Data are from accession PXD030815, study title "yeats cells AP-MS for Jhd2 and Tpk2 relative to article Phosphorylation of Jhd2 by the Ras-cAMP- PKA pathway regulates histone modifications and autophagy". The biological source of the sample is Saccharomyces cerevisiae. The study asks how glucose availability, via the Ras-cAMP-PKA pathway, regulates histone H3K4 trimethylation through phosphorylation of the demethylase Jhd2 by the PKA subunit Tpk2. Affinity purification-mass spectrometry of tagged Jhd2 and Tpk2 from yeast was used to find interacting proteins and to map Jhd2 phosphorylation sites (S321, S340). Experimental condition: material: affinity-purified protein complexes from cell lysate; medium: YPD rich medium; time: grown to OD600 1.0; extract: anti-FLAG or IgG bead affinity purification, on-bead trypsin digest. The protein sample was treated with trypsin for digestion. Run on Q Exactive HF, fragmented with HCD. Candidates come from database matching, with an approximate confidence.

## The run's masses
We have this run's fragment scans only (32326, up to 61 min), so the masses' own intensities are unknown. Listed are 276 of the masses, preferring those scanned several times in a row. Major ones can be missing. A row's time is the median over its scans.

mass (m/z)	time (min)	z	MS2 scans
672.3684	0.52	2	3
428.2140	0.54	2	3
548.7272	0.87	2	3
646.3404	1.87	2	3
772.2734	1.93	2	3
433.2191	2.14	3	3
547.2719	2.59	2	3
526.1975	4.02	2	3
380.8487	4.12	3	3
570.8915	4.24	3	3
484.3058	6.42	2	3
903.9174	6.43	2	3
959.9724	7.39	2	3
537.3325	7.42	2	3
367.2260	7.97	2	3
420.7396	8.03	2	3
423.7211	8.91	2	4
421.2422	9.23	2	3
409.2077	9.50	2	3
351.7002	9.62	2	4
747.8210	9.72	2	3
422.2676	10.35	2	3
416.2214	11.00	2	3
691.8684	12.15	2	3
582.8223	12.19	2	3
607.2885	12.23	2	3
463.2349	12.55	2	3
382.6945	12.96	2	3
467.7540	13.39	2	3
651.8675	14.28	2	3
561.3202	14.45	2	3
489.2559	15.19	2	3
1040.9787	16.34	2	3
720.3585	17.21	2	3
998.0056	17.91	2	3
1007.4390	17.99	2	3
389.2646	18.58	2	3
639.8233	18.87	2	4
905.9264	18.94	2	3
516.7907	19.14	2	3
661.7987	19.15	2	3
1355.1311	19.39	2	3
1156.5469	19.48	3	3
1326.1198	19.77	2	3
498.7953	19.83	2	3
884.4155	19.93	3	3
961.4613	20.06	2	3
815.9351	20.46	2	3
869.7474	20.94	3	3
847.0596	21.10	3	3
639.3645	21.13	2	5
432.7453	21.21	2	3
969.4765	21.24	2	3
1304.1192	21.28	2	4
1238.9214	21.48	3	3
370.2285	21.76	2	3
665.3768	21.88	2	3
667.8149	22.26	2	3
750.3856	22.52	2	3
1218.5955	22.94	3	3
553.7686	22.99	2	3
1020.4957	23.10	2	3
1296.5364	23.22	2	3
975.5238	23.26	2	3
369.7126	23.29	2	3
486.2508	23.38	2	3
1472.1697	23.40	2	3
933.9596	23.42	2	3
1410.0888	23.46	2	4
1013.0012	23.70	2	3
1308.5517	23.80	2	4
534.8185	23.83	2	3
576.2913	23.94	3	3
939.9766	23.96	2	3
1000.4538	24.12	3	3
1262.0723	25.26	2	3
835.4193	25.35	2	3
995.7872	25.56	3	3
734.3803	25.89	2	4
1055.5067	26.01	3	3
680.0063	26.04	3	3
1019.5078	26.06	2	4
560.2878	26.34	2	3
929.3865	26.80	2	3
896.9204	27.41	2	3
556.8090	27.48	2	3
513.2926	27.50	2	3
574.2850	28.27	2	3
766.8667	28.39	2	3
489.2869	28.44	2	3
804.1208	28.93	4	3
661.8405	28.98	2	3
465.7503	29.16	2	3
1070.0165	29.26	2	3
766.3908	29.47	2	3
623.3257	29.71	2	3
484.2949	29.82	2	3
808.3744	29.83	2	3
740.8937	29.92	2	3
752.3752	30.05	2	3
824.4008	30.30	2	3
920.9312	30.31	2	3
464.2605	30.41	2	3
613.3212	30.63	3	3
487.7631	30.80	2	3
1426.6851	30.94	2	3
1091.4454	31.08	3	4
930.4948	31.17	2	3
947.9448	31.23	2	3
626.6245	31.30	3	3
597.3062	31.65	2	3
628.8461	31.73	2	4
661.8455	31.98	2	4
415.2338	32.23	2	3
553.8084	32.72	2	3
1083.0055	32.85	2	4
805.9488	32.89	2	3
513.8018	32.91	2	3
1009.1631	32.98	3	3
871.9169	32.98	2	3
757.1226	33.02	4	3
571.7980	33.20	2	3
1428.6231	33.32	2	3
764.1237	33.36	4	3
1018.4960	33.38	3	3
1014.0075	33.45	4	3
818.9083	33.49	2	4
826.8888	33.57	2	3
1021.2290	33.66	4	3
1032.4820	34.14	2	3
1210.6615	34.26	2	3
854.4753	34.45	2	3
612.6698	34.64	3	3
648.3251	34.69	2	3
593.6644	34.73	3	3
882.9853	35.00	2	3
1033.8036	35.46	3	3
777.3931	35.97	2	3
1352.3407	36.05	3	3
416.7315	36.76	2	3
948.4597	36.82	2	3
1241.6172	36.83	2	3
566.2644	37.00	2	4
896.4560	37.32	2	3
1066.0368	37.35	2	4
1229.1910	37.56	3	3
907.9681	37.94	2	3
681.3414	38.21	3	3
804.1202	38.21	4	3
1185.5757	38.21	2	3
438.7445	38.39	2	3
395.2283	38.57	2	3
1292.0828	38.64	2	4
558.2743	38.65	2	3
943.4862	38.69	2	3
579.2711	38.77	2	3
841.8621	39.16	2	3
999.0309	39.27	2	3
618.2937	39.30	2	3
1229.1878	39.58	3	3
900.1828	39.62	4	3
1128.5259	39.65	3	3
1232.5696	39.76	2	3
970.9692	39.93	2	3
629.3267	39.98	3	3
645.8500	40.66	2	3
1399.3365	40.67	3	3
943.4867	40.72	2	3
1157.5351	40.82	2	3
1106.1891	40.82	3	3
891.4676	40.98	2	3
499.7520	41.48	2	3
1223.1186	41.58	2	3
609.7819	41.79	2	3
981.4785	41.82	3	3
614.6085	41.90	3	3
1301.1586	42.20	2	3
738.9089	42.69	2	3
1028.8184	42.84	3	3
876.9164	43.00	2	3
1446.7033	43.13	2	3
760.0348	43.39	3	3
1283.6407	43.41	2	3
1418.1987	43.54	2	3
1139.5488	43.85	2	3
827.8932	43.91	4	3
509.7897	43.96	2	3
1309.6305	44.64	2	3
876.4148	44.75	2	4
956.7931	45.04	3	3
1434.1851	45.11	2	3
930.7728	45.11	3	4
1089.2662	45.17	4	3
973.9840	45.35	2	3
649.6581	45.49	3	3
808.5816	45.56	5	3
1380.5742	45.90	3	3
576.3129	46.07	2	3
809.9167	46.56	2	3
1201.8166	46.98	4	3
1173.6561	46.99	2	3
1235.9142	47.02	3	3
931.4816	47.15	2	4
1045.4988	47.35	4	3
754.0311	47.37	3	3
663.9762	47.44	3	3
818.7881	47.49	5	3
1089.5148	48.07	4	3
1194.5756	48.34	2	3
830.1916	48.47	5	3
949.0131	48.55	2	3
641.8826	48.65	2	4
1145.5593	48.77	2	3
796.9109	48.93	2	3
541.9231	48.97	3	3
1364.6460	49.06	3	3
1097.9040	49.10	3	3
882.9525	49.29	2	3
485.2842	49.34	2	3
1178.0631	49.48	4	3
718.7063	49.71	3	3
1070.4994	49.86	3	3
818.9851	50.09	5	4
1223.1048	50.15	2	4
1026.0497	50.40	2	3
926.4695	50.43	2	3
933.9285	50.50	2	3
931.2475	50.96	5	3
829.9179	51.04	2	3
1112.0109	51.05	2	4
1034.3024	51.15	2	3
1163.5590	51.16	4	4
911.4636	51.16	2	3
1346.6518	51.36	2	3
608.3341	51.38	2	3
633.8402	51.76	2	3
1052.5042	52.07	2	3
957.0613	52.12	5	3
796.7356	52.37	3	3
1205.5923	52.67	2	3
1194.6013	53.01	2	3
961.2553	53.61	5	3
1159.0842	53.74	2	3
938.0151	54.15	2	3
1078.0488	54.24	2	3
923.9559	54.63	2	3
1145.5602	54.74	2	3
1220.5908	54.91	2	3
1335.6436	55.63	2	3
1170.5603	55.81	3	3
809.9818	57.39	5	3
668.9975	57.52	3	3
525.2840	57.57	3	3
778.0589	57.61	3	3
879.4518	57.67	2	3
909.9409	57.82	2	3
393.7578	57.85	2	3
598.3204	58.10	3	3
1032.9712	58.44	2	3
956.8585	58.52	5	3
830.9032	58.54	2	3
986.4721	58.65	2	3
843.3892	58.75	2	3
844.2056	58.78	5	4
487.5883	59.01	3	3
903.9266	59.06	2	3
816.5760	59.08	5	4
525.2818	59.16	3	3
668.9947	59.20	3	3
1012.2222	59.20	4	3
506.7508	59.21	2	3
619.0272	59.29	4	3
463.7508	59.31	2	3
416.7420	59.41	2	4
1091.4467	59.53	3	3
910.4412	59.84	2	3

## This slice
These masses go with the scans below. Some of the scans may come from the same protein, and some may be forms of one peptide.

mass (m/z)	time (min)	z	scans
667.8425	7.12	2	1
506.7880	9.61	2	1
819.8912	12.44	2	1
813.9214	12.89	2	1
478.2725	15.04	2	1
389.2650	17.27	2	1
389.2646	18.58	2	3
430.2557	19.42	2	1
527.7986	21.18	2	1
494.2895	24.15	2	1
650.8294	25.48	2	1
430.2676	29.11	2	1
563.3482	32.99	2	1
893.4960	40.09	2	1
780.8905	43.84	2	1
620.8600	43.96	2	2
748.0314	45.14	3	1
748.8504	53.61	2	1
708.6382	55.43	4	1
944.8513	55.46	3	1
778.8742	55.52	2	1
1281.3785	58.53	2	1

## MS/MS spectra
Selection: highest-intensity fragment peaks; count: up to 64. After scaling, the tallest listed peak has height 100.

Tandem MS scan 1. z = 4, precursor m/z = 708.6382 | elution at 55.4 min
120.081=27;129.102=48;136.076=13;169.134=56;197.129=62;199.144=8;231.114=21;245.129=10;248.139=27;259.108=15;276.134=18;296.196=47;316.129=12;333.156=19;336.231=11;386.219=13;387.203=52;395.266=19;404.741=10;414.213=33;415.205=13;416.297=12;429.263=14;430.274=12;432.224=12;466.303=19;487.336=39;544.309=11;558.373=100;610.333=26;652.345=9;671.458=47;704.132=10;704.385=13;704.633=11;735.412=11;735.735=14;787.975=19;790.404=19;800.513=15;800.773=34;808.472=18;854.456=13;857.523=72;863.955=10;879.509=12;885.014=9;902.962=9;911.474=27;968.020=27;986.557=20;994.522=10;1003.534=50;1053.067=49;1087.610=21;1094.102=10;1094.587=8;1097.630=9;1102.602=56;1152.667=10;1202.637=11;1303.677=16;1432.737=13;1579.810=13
Fragment assignments: y3 (416.30), y4 (487.34), y5 (558.37), y6 (671.46), y6^2 (336.23), y8 (857.52), y8^2 (429.26), y9 (986.56), y10 (1087.61), y10^2 (544.31), y11 (1202.64), y12 (1303.68), y12^2 (652.35), y13 (1432.74), y14 (1579.81), y14^2 (790.40), y15^2 (854.46), y16^2 (911.47), y17^2 (968.02), y18^2 (1003.53), y19^2 (1053.07), y20^2 (1102.60), y20^3 (735.41), y22^3 (800.77), b2 (276.13), b3 (333.16), b4 (432.22), y1-H2O (129.10), y16-NH3^2 (902.96), y18-H2O^2 (994.52), b2-NH3 (259.11), b3-NH3 (316.13), b4-H2O (414.21), b6-H2O (610.33), b8-H2O (808.47), b9-H2O (879.51), b16-H2O^2 (863.96), a2 (248.14), precursor-H2O^4 (704.13), precursor-NH3^4 (704.39), int VP-CO (169.13), int VP (197.13), int VV (199.14), int VPV (296.20), int VPVV (395.27), int PVVVA (466.30), imm. F (120.08), precursor-NH3^4+i (704.63)
Candidates, best first:
1. QFGVPVVVAINKFETDTEGEIAAIRK	confident, 99%

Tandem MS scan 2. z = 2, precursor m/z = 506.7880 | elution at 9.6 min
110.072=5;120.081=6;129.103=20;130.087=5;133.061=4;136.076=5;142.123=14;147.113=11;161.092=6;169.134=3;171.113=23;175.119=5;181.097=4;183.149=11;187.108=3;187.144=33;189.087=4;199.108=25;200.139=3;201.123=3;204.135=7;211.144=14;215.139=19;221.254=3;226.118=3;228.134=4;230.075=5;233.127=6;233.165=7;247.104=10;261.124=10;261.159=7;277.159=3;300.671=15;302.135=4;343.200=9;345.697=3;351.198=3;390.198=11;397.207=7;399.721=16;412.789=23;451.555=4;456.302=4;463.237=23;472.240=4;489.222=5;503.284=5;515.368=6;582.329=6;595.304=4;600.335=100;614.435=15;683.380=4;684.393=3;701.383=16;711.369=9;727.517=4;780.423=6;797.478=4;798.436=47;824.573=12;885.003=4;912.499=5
Fragment assignments: y1 (147.11), y2 (204.14), y4 (390.20), y5 (503.28), y6 (600.34), y6^2 (300.67), y7 (701.38), y7^2 (351.20), y8 (798.44), y8^2 (399.72), b2 (215.14), y1-H2O (129.10), y1-NH3 (130.09), y2-NH3 (187.11), y6-H2O (582.33), y8-H2O (780.42), a2 (187.14), int LG (171.11), int TP-H2O (181.10), int PL-CO (183.15), int TP (199.11), int PL (211.14), int TPTP (397.21), int PTPLGE (595.30)
Candidates, best first:
1. ITPTPLGEGK	confident, 99%

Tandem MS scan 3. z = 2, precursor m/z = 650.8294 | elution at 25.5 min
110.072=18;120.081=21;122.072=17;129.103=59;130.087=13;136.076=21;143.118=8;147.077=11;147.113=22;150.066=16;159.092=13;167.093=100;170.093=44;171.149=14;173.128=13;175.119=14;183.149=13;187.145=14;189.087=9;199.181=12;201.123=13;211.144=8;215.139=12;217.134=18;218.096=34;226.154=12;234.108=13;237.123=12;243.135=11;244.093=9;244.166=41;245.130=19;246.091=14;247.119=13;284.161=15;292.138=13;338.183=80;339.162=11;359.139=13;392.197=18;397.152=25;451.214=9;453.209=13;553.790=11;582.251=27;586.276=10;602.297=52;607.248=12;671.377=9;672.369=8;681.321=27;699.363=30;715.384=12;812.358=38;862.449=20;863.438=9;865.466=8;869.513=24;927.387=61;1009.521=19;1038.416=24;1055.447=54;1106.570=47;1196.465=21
Fragment assignments: y1 (147.11), y2 (244.17), y5 (602.30), y6 (715.38), y7 (862.45), y8 (1009.52), y9 (1106.57), y9^2 (553.79), b3 (292.14), b5 (586.28), b6 (699.36), y1-H2O (129.10), y1-NH3 (130.09), y2-H2O (226.15), a2 (167.09), int PC(+57.02)T (359.14), int PFF (392.20), imm. H (110.07), imm. F (120.08)
Candidates, best first:
1. GHPFFLPC(+57.02)TPK	confident, 99%

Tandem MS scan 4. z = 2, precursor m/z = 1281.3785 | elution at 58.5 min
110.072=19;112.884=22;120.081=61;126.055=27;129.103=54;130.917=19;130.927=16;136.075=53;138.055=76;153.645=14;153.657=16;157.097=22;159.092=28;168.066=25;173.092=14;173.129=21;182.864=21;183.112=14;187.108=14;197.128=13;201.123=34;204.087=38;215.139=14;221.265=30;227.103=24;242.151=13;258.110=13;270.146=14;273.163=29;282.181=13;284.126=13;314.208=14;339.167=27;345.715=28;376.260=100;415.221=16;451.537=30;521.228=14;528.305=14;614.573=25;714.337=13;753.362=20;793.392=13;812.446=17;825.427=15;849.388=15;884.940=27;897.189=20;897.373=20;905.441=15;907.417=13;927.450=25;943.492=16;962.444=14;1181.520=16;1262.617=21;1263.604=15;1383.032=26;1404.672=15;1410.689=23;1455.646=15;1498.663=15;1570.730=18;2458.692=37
Fragment assignments: none
Candidates, best first: no confident match

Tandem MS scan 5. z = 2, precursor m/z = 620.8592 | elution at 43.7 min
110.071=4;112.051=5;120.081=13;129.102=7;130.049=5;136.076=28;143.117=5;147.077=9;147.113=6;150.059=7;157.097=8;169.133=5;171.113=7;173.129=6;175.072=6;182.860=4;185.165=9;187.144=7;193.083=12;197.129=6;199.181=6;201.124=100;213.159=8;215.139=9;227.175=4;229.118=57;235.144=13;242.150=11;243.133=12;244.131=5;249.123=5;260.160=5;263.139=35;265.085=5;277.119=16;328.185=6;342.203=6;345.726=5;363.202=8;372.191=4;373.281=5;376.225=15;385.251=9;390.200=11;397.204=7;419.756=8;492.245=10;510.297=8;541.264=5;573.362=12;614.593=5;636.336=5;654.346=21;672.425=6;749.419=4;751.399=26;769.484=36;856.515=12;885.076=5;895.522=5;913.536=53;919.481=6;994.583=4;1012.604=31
Fragment assignments: y1 (147.11), y3 (373.28), y5 (573.36), y6 (672.43), y7 (769.48), y8 (856.52), y9 (913.54), y10 (1012.60), b2 (229.12), b3 (328.19), y1-H2O (129.10), y8-H2O^2 (419.76), y9-H2O (895.52), y10-H2O (994.58), a2 (201.12), int VA-CO (143.12), int VG (157.10), int PV-CO (169.13), int VA (171.11), int IV-CO (185.17), int PV (197.13), int LL-CO (199.18), int IV (213.16), int EL-CO (215.14), int LL (227.18), int EL (243.13), int VGS (244.13), int PVAEL (510.30)
Candidates, best first:
1. DIVGSPVAELLK	confident, 99%

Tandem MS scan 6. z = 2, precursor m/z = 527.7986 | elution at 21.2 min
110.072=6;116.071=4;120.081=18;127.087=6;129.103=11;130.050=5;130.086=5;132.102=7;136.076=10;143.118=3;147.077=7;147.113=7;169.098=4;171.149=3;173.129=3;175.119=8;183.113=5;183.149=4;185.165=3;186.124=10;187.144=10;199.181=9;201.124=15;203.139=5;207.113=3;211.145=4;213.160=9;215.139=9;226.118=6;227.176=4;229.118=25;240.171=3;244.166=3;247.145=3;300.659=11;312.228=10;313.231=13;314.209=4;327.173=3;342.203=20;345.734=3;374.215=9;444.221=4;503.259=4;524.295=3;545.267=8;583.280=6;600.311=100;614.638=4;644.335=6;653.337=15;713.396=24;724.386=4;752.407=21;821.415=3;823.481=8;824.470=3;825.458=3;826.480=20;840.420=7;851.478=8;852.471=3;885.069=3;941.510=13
Fragment assignments: y1 (175.12), y3 (374.22), y4 (503.26), y5 (600.31), y5^2 (300.66), y6 (713.40), y7 (826.48), y8 (941.51), b2 (229.12), b3 (342.20), y5-NH3 (583.28), a2 (201.12), a3 (314.21), int LP-CO (183.15), int IL-CO (199.18), int LP (211.15), int IL (227.18)
Candidates, best first:
1. IDILPEAQR	confident, 99%

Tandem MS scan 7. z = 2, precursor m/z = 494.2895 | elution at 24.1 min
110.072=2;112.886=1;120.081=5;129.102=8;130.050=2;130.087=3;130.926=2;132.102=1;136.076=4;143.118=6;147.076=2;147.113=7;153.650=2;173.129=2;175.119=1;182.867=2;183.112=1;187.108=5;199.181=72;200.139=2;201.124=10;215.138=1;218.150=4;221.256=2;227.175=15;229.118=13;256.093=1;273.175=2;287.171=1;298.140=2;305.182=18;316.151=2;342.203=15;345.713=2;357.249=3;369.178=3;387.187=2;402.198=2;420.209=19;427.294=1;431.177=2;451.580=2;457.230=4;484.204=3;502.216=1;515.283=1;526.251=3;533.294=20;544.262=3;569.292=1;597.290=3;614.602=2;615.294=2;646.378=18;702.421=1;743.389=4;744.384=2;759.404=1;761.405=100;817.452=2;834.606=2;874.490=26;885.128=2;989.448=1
Fragment assignments: y1 (147.11), y2 (218.15), y3 (305.18), y4 (420.21), y5 (533.29), y6 (646.38), y7 (761.41), y8 (874.49), b2 (227.18), b3 (342.20), y1-H2O (129.10), y1-NH3 (130.09), y2-H2O (200.14), y2-NH3 (201.12), y3-H2O (287.17), y4-H2O (402.20), y5-H2O (515.28), y7-H2O (743.39), y7-NH3 (744.38), a2 (199.18), int ID (229.12), int IDS-H2O (298.14), int IDS (316.15), int IDSA (387.19), int DIID (457.23)
Candidates, best first:
1. IIDIIDSAK	confident, 99%

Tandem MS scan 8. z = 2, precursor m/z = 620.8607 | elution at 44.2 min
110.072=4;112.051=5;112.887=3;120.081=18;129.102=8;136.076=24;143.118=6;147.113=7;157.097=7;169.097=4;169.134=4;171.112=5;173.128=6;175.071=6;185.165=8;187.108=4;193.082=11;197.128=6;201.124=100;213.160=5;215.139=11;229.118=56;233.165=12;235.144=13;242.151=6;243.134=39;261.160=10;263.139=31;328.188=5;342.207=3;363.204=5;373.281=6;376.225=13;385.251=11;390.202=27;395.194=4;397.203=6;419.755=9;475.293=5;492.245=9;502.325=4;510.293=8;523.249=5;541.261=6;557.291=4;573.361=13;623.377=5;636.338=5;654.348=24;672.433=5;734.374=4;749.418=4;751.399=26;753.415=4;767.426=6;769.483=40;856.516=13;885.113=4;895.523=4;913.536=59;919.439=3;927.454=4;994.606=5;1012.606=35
Same precursor as scan 5. Shared peaks include scan 5's y1, y3, y5, y6, y7, y8, y9 and y10.
Fragment assignments: y1 (147.11), y3 (373.28), y4 (502.33), y5 (573.36), y6 (672.43), y7 (769.48), y8 (856.52), y9 (913.54), y10 (1012.61), b2 (229.12), b3 (328.19), y1-H2O (129.10), y8-H2O^2 (419.76), y9-H2O (895.52), y10-H2O (994.61), a2 (201.12), int VA-CO (143.12), int VG (157.10), int PV-CO (169.13), int VA (171.11), int IV-CO (185.17), int PV (197.13), int IV (213.16), int EL-CO (215.14), int EL (243.13), int PVAEL (510.29), int PVAELL (623.38)
Candidates, best first:
1. DIVGSPVAELLK	confident, 99%

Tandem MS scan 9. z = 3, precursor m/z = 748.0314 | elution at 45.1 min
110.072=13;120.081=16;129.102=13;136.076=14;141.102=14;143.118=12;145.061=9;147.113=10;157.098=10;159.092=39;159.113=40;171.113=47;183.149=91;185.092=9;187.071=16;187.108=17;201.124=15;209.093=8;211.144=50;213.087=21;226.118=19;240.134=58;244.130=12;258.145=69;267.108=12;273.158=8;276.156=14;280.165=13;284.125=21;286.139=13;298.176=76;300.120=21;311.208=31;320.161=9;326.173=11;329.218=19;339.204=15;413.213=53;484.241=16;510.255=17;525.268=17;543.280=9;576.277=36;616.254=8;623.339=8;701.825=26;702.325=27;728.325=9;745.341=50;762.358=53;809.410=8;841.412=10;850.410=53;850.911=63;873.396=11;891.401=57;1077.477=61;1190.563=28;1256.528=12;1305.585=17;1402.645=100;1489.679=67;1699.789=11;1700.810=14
Fragment assignments: y1 (147.11), y2 (276.16), y3 (413.21), y4 (576.28), y5 (762.36), y6 (891.40), y7 (1077.48), y8 (1190.56), y9 (1305.59), y10 (1402.65), y10^2 (701.83), y11 (1489.68), y11^2 (745.34), y13^2 (850.41), b2 (171.11), b3 (258.15), b6 (543.28), y1-H2O (129.10), y6-H2O (873.40), y13-H2O^2 (841.41), b3-H2O (240.13), b4-H2O (339.20), b6-H2O (525.27), a2 (143.12), int GS (145.06), int VG (157.10), int SV-CO (159.11), int PI-CO (183.15), int SP (185.09), int GE (187.07), int SV (187.11), int IS (201.12), int PI (211.14), int PD (213.09), int GSV-H2O (226.12), int GSV (244.13), int HE (267.11), int PIS-H2O (280.17), int GEP (284.13), int VGE (286.14), int PIS (298.18), int SPD (300.12), int PDL (326.17), int PISPD (510.26), int EWYH (616.25), int PISPDL (623.34), imm. H (110.07), imm. Y (136.08), imm. W (159.09), y10^2+i (702.33), y13^2+i (850.91)
Candidates, best first:
1. LGSVGEPISPDLWEWYHEK	confident, 99%

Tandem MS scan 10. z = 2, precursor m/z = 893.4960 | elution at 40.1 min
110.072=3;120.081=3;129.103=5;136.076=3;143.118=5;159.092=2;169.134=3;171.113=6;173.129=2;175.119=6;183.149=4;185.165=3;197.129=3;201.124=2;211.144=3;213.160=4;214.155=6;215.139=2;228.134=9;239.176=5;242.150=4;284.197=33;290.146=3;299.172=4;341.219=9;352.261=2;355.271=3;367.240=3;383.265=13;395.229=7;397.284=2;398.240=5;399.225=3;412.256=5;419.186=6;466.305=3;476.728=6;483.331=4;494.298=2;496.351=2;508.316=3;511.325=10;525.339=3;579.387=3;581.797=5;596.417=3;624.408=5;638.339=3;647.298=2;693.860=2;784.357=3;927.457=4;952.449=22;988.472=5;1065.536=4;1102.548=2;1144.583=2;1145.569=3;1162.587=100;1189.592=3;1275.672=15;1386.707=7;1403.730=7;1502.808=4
Fragment assignments: y1 (175.12), y2 (290.15), y3 (419.19), y5 (647.30), y6 (784.36), y8 (952.45), y8^2 (476.73), y9 (1065.54), y10 (1162.59), y10^2 (581.80), y11 (1275.67), y11^2 (638.34), y12 (1403.73), y13 (1502.81), b2 (171.11), b3 (284.20), b4 (383.27), b5 (511.33), b6 (624.41), y10-H2O (1144.58), y10-NH3 (1145.57), y12-NH3 (1386.71), y12-NH3^2 (693.86), b5-NH3 (494.30), a2 (143.12), a4 (355.27), a5 (483.33), a6 (596.42), int LP-CO (183.15), int IV-CO (185.17), int LP (211.14), int IV (213.16), int QL-CO (214.16), int VQ (228.13), int QL (242.15), int IVQ (341.22), imm. H (110.07)
Candidates, best first:
1. GIIVQLPLPAHLDEDR	confident, 99%

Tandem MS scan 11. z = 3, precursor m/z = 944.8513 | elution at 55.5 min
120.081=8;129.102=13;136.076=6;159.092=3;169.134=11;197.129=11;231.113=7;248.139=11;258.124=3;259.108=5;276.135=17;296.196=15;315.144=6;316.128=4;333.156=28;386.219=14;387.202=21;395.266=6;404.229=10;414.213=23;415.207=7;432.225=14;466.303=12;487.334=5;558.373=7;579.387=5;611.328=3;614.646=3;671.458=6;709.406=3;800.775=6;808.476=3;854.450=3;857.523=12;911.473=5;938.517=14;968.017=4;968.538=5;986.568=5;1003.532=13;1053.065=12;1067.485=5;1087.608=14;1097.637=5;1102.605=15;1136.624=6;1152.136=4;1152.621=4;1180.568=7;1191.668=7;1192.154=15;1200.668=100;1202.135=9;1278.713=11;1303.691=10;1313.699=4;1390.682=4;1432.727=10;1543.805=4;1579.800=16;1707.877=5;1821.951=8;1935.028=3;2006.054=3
Fragment assignments: y4 (487.33), y5 (558.37), y6 (671.46), y8 (857.52), y9 (986.57), y10 (1087.61), y12 (1303.69), y13 (1432.73), y14 (1579.80), y15 (1707.88), y15^2 (854.45), y16 (1821.95), y16^2 (911.47), y17 (1935.03), y17^2 (968.02), y18 (2006.05), y18^2 (1003.53), y19^2 (1053.07), y20^2 (1102.61), y21^2 (1152.14), y22^2 (1200.67), y24^2 (1278.71), b2 (276.14), b3 (333.16), b4 (432.23), y1-H2O (129.10), y22-H2O^2 (1191.67), y22-NH3^2 (1192.15), b2-H2O (258.12), b2-NH3 (259.11), b3-H2O (315.14), b3-NH3 (316.13), b4-H2O (414.21), b6-NH3 (611.33), b7-H2O (709.41), b8-H2O (808.48), a2 (248.14), a4 (404.23), precursor-H2O^3 (938.52), int VP-CO (169.13), int VP (197.13), int VPV (296.20), int VPVV (395.27), int PVVVA (466.30), int PVVVAI (579.39), imm. F (120.08)
Candidates, best first:
1. QFGVPVVVAINKFETDTEGEIAAIRK via the M+1 peak	confident, 99%

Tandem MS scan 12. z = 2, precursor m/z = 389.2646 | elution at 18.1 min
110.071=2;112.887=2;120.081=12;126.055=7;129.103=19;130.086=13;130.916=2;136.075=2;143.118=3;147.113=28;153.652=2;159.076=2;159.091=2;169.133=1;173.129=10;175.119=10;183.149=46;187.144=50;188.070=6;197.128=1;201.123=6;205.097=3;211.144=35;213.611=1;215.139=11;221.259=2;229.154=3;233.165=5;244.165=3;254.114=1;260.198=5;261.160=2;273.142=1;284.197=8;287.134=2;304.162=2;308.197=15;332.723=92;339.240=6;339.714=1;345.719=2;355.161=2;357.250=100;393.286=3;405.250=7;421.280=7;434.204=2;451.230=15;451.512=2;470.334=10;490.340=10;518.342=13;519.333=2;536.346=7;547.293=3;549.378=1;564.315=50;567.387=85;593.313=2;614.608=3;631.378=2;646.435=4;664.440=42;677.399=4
Fragment assignments: y1 (147.11), y2 (260.20), y3 (357.25), y4 (470.33), y5 (567.39), y5^2 (284.20), y6 (664.44), y6^2 (332.72), b2 (211.14), b3 (308.20), b4 (421.28), y1-H2O (129.10), y1-NH3 (130.09), y3-H2O (339.24), a2 (183.15), a4 (393.29), int PPLP (405.25)
Candidates, best first:
1. IPPLPLK	confident, 99%

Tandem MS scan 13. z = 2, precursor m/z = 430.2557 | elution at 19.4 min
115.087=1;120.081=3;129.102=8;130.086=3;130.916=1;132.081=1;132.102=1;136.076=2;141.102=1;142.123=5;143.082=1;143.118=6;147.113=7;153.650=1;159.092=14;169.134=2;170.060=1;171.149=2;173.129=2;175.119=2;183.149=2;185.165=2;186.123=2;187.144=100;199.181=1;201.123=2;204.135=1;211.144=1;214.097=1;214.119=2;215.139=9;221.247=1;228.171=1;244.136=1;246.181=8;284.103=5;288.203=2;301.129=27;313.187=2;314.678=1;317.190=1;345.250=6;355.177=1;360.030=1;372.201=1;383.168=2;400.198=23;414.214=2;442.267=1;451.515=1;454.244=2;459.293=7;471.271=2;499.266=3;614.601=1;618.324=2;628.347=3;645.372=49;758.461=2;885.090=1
Fragment assignments: y1 (147.11), y2 (246.18), y3 (345.25), y4 (459.29), y5 (645.37), y6 (758.46), b2 (215.14), y1-H2O (129.10), y1-NH3 (130.09), y2-H2O (228.17), y4-NH3 (442.27), y5-NH3 (628.35), y5-NH3^2 (314.68), a2 (187.14), int NV-CO (186.12), int NV (214.12), int WN (301.13), int NVV (313.19), int WNV (400.20), int IWN (414.21), int WNVV (499.27), imm. W (159.09)
Candidates, best first:
1. TIWNVVK	confident, 99%

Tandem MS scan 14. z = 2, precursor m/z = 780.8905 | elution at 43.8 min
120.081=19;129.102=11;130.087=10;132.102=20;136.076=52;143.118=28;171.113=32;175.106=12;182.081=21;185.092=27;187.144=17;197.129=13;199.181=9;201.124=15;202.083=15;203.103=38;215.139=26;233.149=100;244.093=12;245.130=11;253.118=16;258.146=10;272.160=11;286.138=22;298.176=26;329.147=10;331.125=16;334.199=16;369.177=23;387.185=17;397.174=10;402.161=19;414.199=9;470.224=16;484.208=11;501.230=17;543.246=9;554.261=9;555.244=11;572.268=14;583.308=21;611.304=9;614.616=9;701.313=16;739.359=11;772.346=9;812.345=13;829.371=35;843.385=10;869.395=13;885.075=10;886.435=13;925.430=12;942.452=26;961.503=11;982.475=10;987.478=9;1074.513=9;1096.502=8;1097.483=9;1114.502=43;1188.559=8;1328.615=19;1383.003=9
Fragment assignments: y1 (132.10), y2 (233.15), y3 (334.20), b2 (171.11), b3 (258.15), b5 (501.23), b6 (572.27), b7 (701.31), b8 (829.37), b9 (942.45), b11 (1114.50), y2-H2O (215.14), b5-NH3 (484.21), b6-H2O (554.26), b6-NH3 (555.24), b8-NH3 (812.35), b9-NH3 (925.43), b11-H2O (1096.50), b11-NH3 (1097.48), a2 (143.12), int TT-H2O (185.09), int SN (202.08), int TT (203.10), int NE (244.09), int LGD (286.14), int AEQ (329.15), int SNE (331.13), int GDLT (387.19), int ASNE (402.16), int QLGD (414.20)
Candidates, best first:
1. VASNEAEQLGDLTTL	confident, 98%

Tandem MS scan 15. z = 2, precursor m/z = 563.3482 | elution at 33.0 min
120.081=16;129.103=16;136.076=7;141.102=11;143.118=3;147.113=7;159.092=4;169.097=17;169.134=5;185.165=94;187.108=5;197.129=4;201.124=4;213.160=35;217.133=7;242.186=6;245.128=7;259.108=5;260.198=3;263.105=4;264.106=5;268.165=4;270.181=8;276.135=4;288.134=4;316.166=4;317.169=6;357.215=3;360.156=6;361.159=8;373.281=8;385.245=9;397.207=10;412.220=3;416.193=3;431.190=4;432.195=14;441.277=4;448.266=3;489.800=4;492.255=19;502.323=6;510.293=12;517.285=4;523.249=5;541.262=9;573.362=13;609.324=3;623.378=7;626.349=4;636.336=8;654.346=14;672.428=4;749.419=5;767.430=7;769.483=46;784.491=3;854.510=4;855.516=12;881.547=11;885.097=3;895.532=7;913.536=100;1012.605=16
Relative to scan 5, this peptide measures about 115.02 Da lighter. The peaks in common include scan 5's y1, y3, y5, y6, y7, y9 and y10. Shifted by that mass: that scan's b3 to 213.16 (b2 here).
Fragment assignments: y1 (147.11), y2 (260.20), y3 (373.28), y4 (502.32), y5 (573.36), y6 (672.43), y7 (769.48), y7^2 (385.25), y9 (913.54), y10 (1012.61), b2 (213.16), b3 (270.18), b4 (357.22), y1-H2O (129.10), y9-H2O (895.53), y9-H2O^2 (448.27), a2 (185.17), a3 (242.19), int PV-CO (169.13), int PV (197.13), int PVA (268.17), int PVAE (397.21), int PVAEL (510.29), int PVAELL (623.38)
Candidates, best first:
1. IVGSPVAELLK	confident, 99%

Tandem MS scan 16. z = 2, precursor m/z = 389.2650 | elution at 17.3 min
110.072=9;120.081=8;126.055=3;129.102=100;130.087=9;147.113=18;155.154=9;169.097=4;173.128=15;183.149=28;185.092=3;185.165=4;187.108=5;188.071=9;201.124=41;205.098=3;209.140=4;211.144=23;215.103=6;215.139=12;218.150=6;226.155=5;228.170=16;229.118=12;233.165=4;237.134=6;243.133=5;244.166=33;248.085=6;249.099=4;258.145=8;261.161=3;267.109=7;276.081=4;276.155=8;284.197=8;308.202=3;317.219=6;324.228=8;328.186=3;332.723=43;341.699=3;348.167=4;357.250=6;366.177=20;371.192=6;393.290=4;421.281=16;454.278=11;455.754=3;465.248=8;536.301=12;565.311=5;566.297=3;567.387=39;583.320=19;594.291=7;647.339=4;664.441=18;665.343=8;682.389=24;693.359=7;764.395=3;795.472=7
Same precursor as scan 12. The peaks in common include that scan's b2, b4, y1, y3, y5, y5^2, y6 and y6^2.
Fragment assignments: y1 (147.11), y3 (357.25), y5 (567.39), y5^2 (284.20), y6 (664.44), y6^2 (332.72), b2 (211.14), b4 (421.28), y1-H2O (129.10), y1-NH3 (130.09), a2 (183.15), int LPL (324.23)
Candidates, best first:
1. IPPLPLK	fairly confident, 90%
2. IPPLLPK	doubtful, 5%
Two adjacent residues could be the other way round.

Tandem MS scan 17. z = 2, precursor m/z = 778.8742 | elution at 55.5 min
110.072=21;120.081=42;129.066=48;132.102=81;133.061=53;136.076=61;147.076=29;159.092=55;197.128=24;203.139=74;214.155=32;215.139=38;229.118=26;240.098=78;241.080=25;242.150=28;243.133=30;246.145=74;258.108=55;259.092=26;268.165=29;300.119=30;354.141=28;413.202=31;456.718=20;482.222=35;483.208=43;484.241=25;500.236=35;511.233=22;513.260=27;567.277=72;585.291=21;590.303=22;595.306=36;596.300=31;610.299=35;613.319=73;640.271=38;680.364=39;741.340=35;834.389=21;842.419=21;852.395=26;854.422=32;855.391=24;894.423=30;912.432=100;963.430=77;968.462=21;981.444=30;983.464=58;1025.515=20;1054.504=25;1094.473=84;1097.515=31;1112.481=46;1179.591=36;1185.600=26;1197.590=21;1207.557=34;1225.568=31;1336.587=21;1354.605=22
Fragment assignments: y1 (132.10), y2 (203.14), y10 (1185.60), b2 (258.11), b7 (852.40), b8 (981.44), b9 (1112.48), b10 (1225.57), b11 (1354.61), b2-H2O (240.10), b2-NH3 (241.08), b3-H2O (354.14), b7-H2O (834.39), b8-H2O (963.43), b8-H2O^2 (482.22), b9-H2O (1094.47), b10-H2O (1207.56), b11-H2O (1336.59), int HEML (511.23), int PFVHE (610.30), int PFVHEM (741.34), imm. H (110.07), imm. F (120.08)
Candidates, best first:
1. EQNPFVHEMLEAL	confident, 99%

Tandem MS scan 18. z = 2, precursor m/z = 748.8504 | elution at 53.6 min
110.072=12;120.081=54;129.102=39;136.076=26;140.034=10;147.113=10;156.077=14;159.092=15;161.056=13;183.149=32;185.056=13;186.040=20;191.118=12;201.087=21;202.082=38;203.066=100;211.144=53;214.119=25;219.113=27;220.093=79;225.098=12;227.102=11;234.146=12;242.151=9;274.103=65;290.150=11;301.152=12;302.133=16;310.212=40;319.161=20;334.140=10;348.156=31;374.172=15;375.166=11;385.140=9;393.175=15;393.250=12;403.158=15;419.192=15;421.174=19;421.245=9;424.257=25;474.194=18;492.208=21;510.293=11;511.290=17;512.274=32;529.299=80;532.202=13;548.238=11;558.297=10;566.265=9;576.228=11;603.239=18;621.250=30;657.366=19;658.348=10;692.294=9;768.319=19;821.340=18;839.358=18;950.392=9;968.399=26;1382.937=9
Fragment assignments: y2 (220.09), y3 (319.16), y5 (529.30), b2 (203.07), b3 (274.10), b4 (421.17), b5 (492.21), b6 (621.25), b7 (768.32), b8 (839.36), b9 (968.40), y2-H2O (202.08), y3-H2O (301.15), y3-NH3 (302.13), y5-H2O (511.29), y5-NH3 (512.27), b2-H2O (185.06), b4-H2O (403.16), b5-H2O (474.19), b6-H2O (603.24), b8-H2O (821.34), b9-H2O (950.39), a4 (393.18), int PL-CO (183.15), int AF-CO (191.12), int AE (201.09), int PL (211.14), int VN (214.12), int AF (219.11), int EP (227.10), int AFA (290.15), int PLV (310.21), int DAF (334.14), int FAE (348.16), int AFAE (419.19), int PLVN (424.26), imm. F (120.08)
Candidates, best first:
1. SDAFAEFAEPLVNS	confident, 99%

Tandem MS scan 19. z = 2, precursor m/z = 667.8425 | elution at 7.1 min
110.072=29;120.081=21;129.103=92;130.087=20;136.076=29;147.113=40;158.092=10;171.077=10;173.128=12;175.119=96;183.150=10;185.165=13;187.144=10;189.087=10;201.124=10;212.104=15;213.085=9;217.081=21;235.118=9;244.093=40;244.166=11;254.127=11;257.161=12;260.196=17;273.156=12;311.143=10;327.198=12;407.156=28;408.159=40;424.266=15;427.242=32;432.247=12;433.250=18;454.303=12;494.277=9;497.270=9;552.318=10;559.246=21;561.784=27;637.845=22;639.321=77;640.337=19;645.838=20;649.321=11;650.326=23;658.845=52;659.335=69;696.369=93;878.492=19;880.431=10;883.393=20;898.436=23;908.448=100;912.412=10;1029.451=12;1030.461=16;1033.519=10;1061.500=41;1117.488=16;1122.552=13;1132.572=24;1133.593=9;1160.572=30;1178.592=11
Fragment assignments: y1 (175.12), y6 (696.37), y8 (908.45), y10 (1178.59), b4 (427.24), b6 (639.32), b9 (898.44), b10 (1061.50), b11 (1160.57), y1-NH3 (158.09), y2-NH3 (257.16), b9-H2O (880.43), a2 (129.10), a11 (1132.57), precursor-H2O^2 (658.85), precursor-NH3^2 (659.34), int PD (213.09), imm. Y (136.08)
Candidates, best first:
1. VGNRPDSATYVR	confident, 99%

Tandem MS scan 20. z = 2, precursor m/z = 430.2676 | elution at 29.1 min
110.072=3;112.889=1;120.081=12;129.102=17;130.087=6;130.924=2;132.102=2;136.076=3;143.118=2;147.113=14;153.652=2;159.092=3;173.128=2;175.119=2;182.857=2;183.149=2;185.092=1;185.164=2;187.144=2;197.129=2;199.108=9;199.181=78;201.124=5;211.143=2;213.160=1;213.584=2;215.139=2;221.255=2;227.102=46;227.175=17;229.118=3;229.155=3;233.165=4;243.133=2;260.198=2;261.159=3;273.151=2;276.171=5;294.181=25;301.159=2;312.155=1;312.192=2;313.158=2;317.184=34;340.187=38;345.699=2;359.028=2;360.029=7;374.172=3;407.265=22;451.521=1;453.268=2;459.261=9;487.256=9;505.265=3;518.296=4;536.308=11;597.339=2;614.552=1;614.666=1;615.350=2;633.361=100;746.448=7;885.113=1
Fragment assignments: y1 (147.11), y2 (294.18), y3 (407.27), y4 (536.31), y5 (633.36), y5^2 (317.18), y6 (746.45), b2 (227.18), b4 (453.27), y1-H2O (129.10), y1-NH3 (130.09), y2-H2O (276.17), y4-H2O (518.30), y5-H2O (615.35), a2 (199.18), int LP-CO (183.15), int PE-CO (199.11), int LP (211.14), int EI-CO (215.14), int PE (227.10), int IF-CO (233.17), int EI (243.13), int IF (261.16), int LPE (340.19), int PEIF (487.26), imm. F (120.08)
Candidates, best first:
1. ILPEIFK	confident, 99%

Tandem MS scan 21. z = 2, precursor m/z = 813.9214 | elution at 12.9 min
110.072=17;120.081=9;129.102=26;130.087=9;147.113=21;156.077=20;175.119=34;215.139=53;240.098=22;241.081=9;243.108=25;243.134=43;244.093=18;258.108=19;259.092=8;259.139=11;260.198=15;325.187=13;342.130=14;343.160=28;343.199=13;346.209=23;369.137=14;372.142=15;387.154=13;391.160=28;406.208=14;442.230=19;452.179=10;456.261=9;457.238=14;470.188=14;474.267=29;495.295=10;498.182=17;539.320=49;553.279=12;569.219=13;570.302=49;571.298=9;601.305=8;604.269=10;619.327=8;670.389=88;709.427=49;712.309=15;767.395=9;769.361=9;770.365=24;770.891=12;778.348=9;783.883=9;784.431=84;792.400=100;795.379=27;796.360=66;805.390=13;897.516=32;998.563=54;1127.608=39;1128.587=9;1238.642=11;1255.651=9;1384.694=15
Fragment assignments: y1 (147.11), y3 (346.21), y4 (474.27), y6 (670.39), y7 (784.43), y8 (897.52), y9 (998.56), y10 (1127.61), b2 (243.13), y1-H2O (129.10), y1-NH3 (130.09), y4-NH3 (457.24), y11-NH3 (1238.64), y11-H2O^2 (619.33), b6-H2O (712.31), a2 (215.14), int INP (325.19), int EEQ (387.15)
Candidates, best first:
1. IEEQETINPVQAQK	confident, 99%

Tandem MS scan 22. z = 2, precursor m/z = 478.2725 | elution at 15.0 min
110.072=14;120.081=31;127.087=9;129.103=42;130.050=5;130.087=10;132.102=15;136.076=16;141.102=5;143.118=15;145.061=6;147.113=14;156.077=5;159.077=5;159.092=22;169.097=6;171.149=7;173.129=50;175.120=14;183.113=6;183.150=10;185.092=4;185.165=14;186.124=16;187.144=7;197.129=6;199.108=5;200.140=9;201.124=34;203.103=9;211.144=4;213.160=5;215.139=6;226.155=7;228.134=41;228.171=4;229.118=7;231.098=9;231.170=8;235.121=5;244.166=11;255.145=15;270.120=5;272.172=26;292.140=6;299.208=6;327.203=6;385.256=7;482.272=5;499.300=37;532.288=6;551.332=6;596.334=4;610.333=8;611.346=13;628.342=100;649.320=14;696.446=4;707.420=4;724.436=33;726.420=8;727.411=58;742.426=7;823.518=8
Fragment assignments: y1 (147.11), y4 (532.29), y6 (742.43), b5 (610.33), y1-H2O (129.10), y1-NH3 (130.09), y5-NH3 (628.34), a2 (186.12), imm. W (159.09)
Candidates, best first:
1. NVPIWAQK	leaning, 80%

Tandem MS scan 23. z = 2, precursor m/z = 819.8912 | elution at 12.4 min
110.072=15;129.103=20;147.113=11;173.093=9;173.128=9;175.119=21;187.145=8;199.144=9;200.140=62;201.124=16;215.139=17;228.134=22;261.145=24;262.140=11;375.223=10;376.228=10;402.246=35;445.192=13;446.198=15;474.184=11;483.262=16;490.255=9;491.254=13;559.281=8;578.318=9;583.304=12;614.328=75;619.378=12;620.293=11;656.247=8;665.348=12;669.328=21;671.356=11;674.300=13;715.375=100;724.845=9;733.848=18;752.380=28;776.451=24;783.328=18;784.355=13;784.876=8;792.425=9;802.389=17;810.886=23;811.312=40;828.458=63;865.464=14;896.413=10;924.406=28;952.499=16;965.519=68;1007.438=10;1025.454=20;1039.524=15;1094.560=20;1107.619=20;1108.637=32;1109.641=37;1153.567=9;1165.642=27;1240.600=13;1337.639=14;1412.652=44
Fragment assignments: y1 (175.12), y3 (402.25), y5 (614.33), y6 (715.38), y7 (828.46), y8 (965.52), y8^2 (483.26), y9 (1094.56), y10^2 (583.30), y12 (1337.64), y12^2 (669.33), y13^2 (733.85), b2 (173.09), b5 (474.18), b9 (924.41), b10 (1025.45), y13-H2O^2 (724.85), b7-H2O (656.25), b10-H2O (1007.44), a9 (896.41), precursor-H2O^2 (810.89), int IT-CO (187.15), int NL-CO (200.14), int IT (215.14), int NL (228.13), imm. H (110.07)
Candidates, best first:
1. ATEGDAEHITPDNLR	confident, 99%

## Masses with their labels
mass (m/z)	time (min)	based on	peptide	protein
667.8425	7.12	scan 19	VGNRPDSATYVR	ADE3
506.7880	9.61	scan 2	ITPTPLGEGK	ADE3 (or a close relative)
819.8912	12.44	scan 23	ATEGDAEHITPDNLR	ACS2
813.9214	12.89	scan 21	IEEQETINPVQAQK	KAP123
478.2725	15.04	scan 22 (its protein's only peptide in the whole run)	NVPIWAQK (uncertain)	CET1, if the peptide is right (rests on one peptide)
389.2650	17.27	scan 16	IPPLPLK	ADE3
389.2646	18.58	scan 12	IPPLPLK	ADE3
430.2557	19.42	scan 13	TIWNVVK	KAP123
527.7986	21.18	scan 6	IDILPEAQR	ADE3
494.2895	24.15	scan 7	IIDIIDSAK	KAP123
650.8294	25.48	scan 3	GHPFFLPC(+57.02)TPK	ADE3
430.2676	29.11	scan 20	ILPEIFK	KAP123
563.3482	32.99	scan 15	IVGSPVAELLK	ADE3
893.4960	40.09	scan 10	GIIVQLPLPAHLDEDR	ADE3
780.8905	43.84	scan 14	VASNEAEQLGDLTTL	ACS2
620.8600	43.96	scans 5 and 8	DIVGSPVAELLK	ADE3
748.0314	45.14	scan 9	LGSVGEPISPDLWEWYHEK	ACS2
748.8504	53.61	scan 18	SDAFAEFAEPLVNS	KAP123
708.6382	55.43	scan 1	QFGVPVVVAINKFETDTEGEIAAIRK	ADE3
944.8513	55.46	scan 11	QFGVPVVVAINKFETDTEGEIAAIRK via the M+1 peak	ADE3
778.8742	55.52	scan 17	EQNPFVHEMLEAL	KAP123
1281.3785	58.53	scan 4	no label	-

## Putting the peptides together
- Scans 1, 2, 3, 5, 6, 8, 10, 11, 12, 15, 16 and 19: 9 peptides of C-1-tetrahydrofolate synthase, cytoplasmic (ADE3, P07245). These scans cover residues 42-53, 95-110, 137-147, 172-183, 309-315, 381-390, 759-784 and 851-859 of its 946 residues. 1 of the peptides could also come from a close relative.
- Scans 7, 13, 17, 18, 20 and 21: 6 peptides of Importin subunit beta-4 (KAP123, P40069). These scans cover residues 194-207, 443-451, 565-578, 616-622, 712-718 and 896-908 of its 1113 residues.
- Scans 9, 14 and 23: 3 peptides of Acetyl-coenzyme A synthetase 2 (ACS2, P52910). These scans cover residues 397-415, 590-604 and 646-660 of its 683 residues.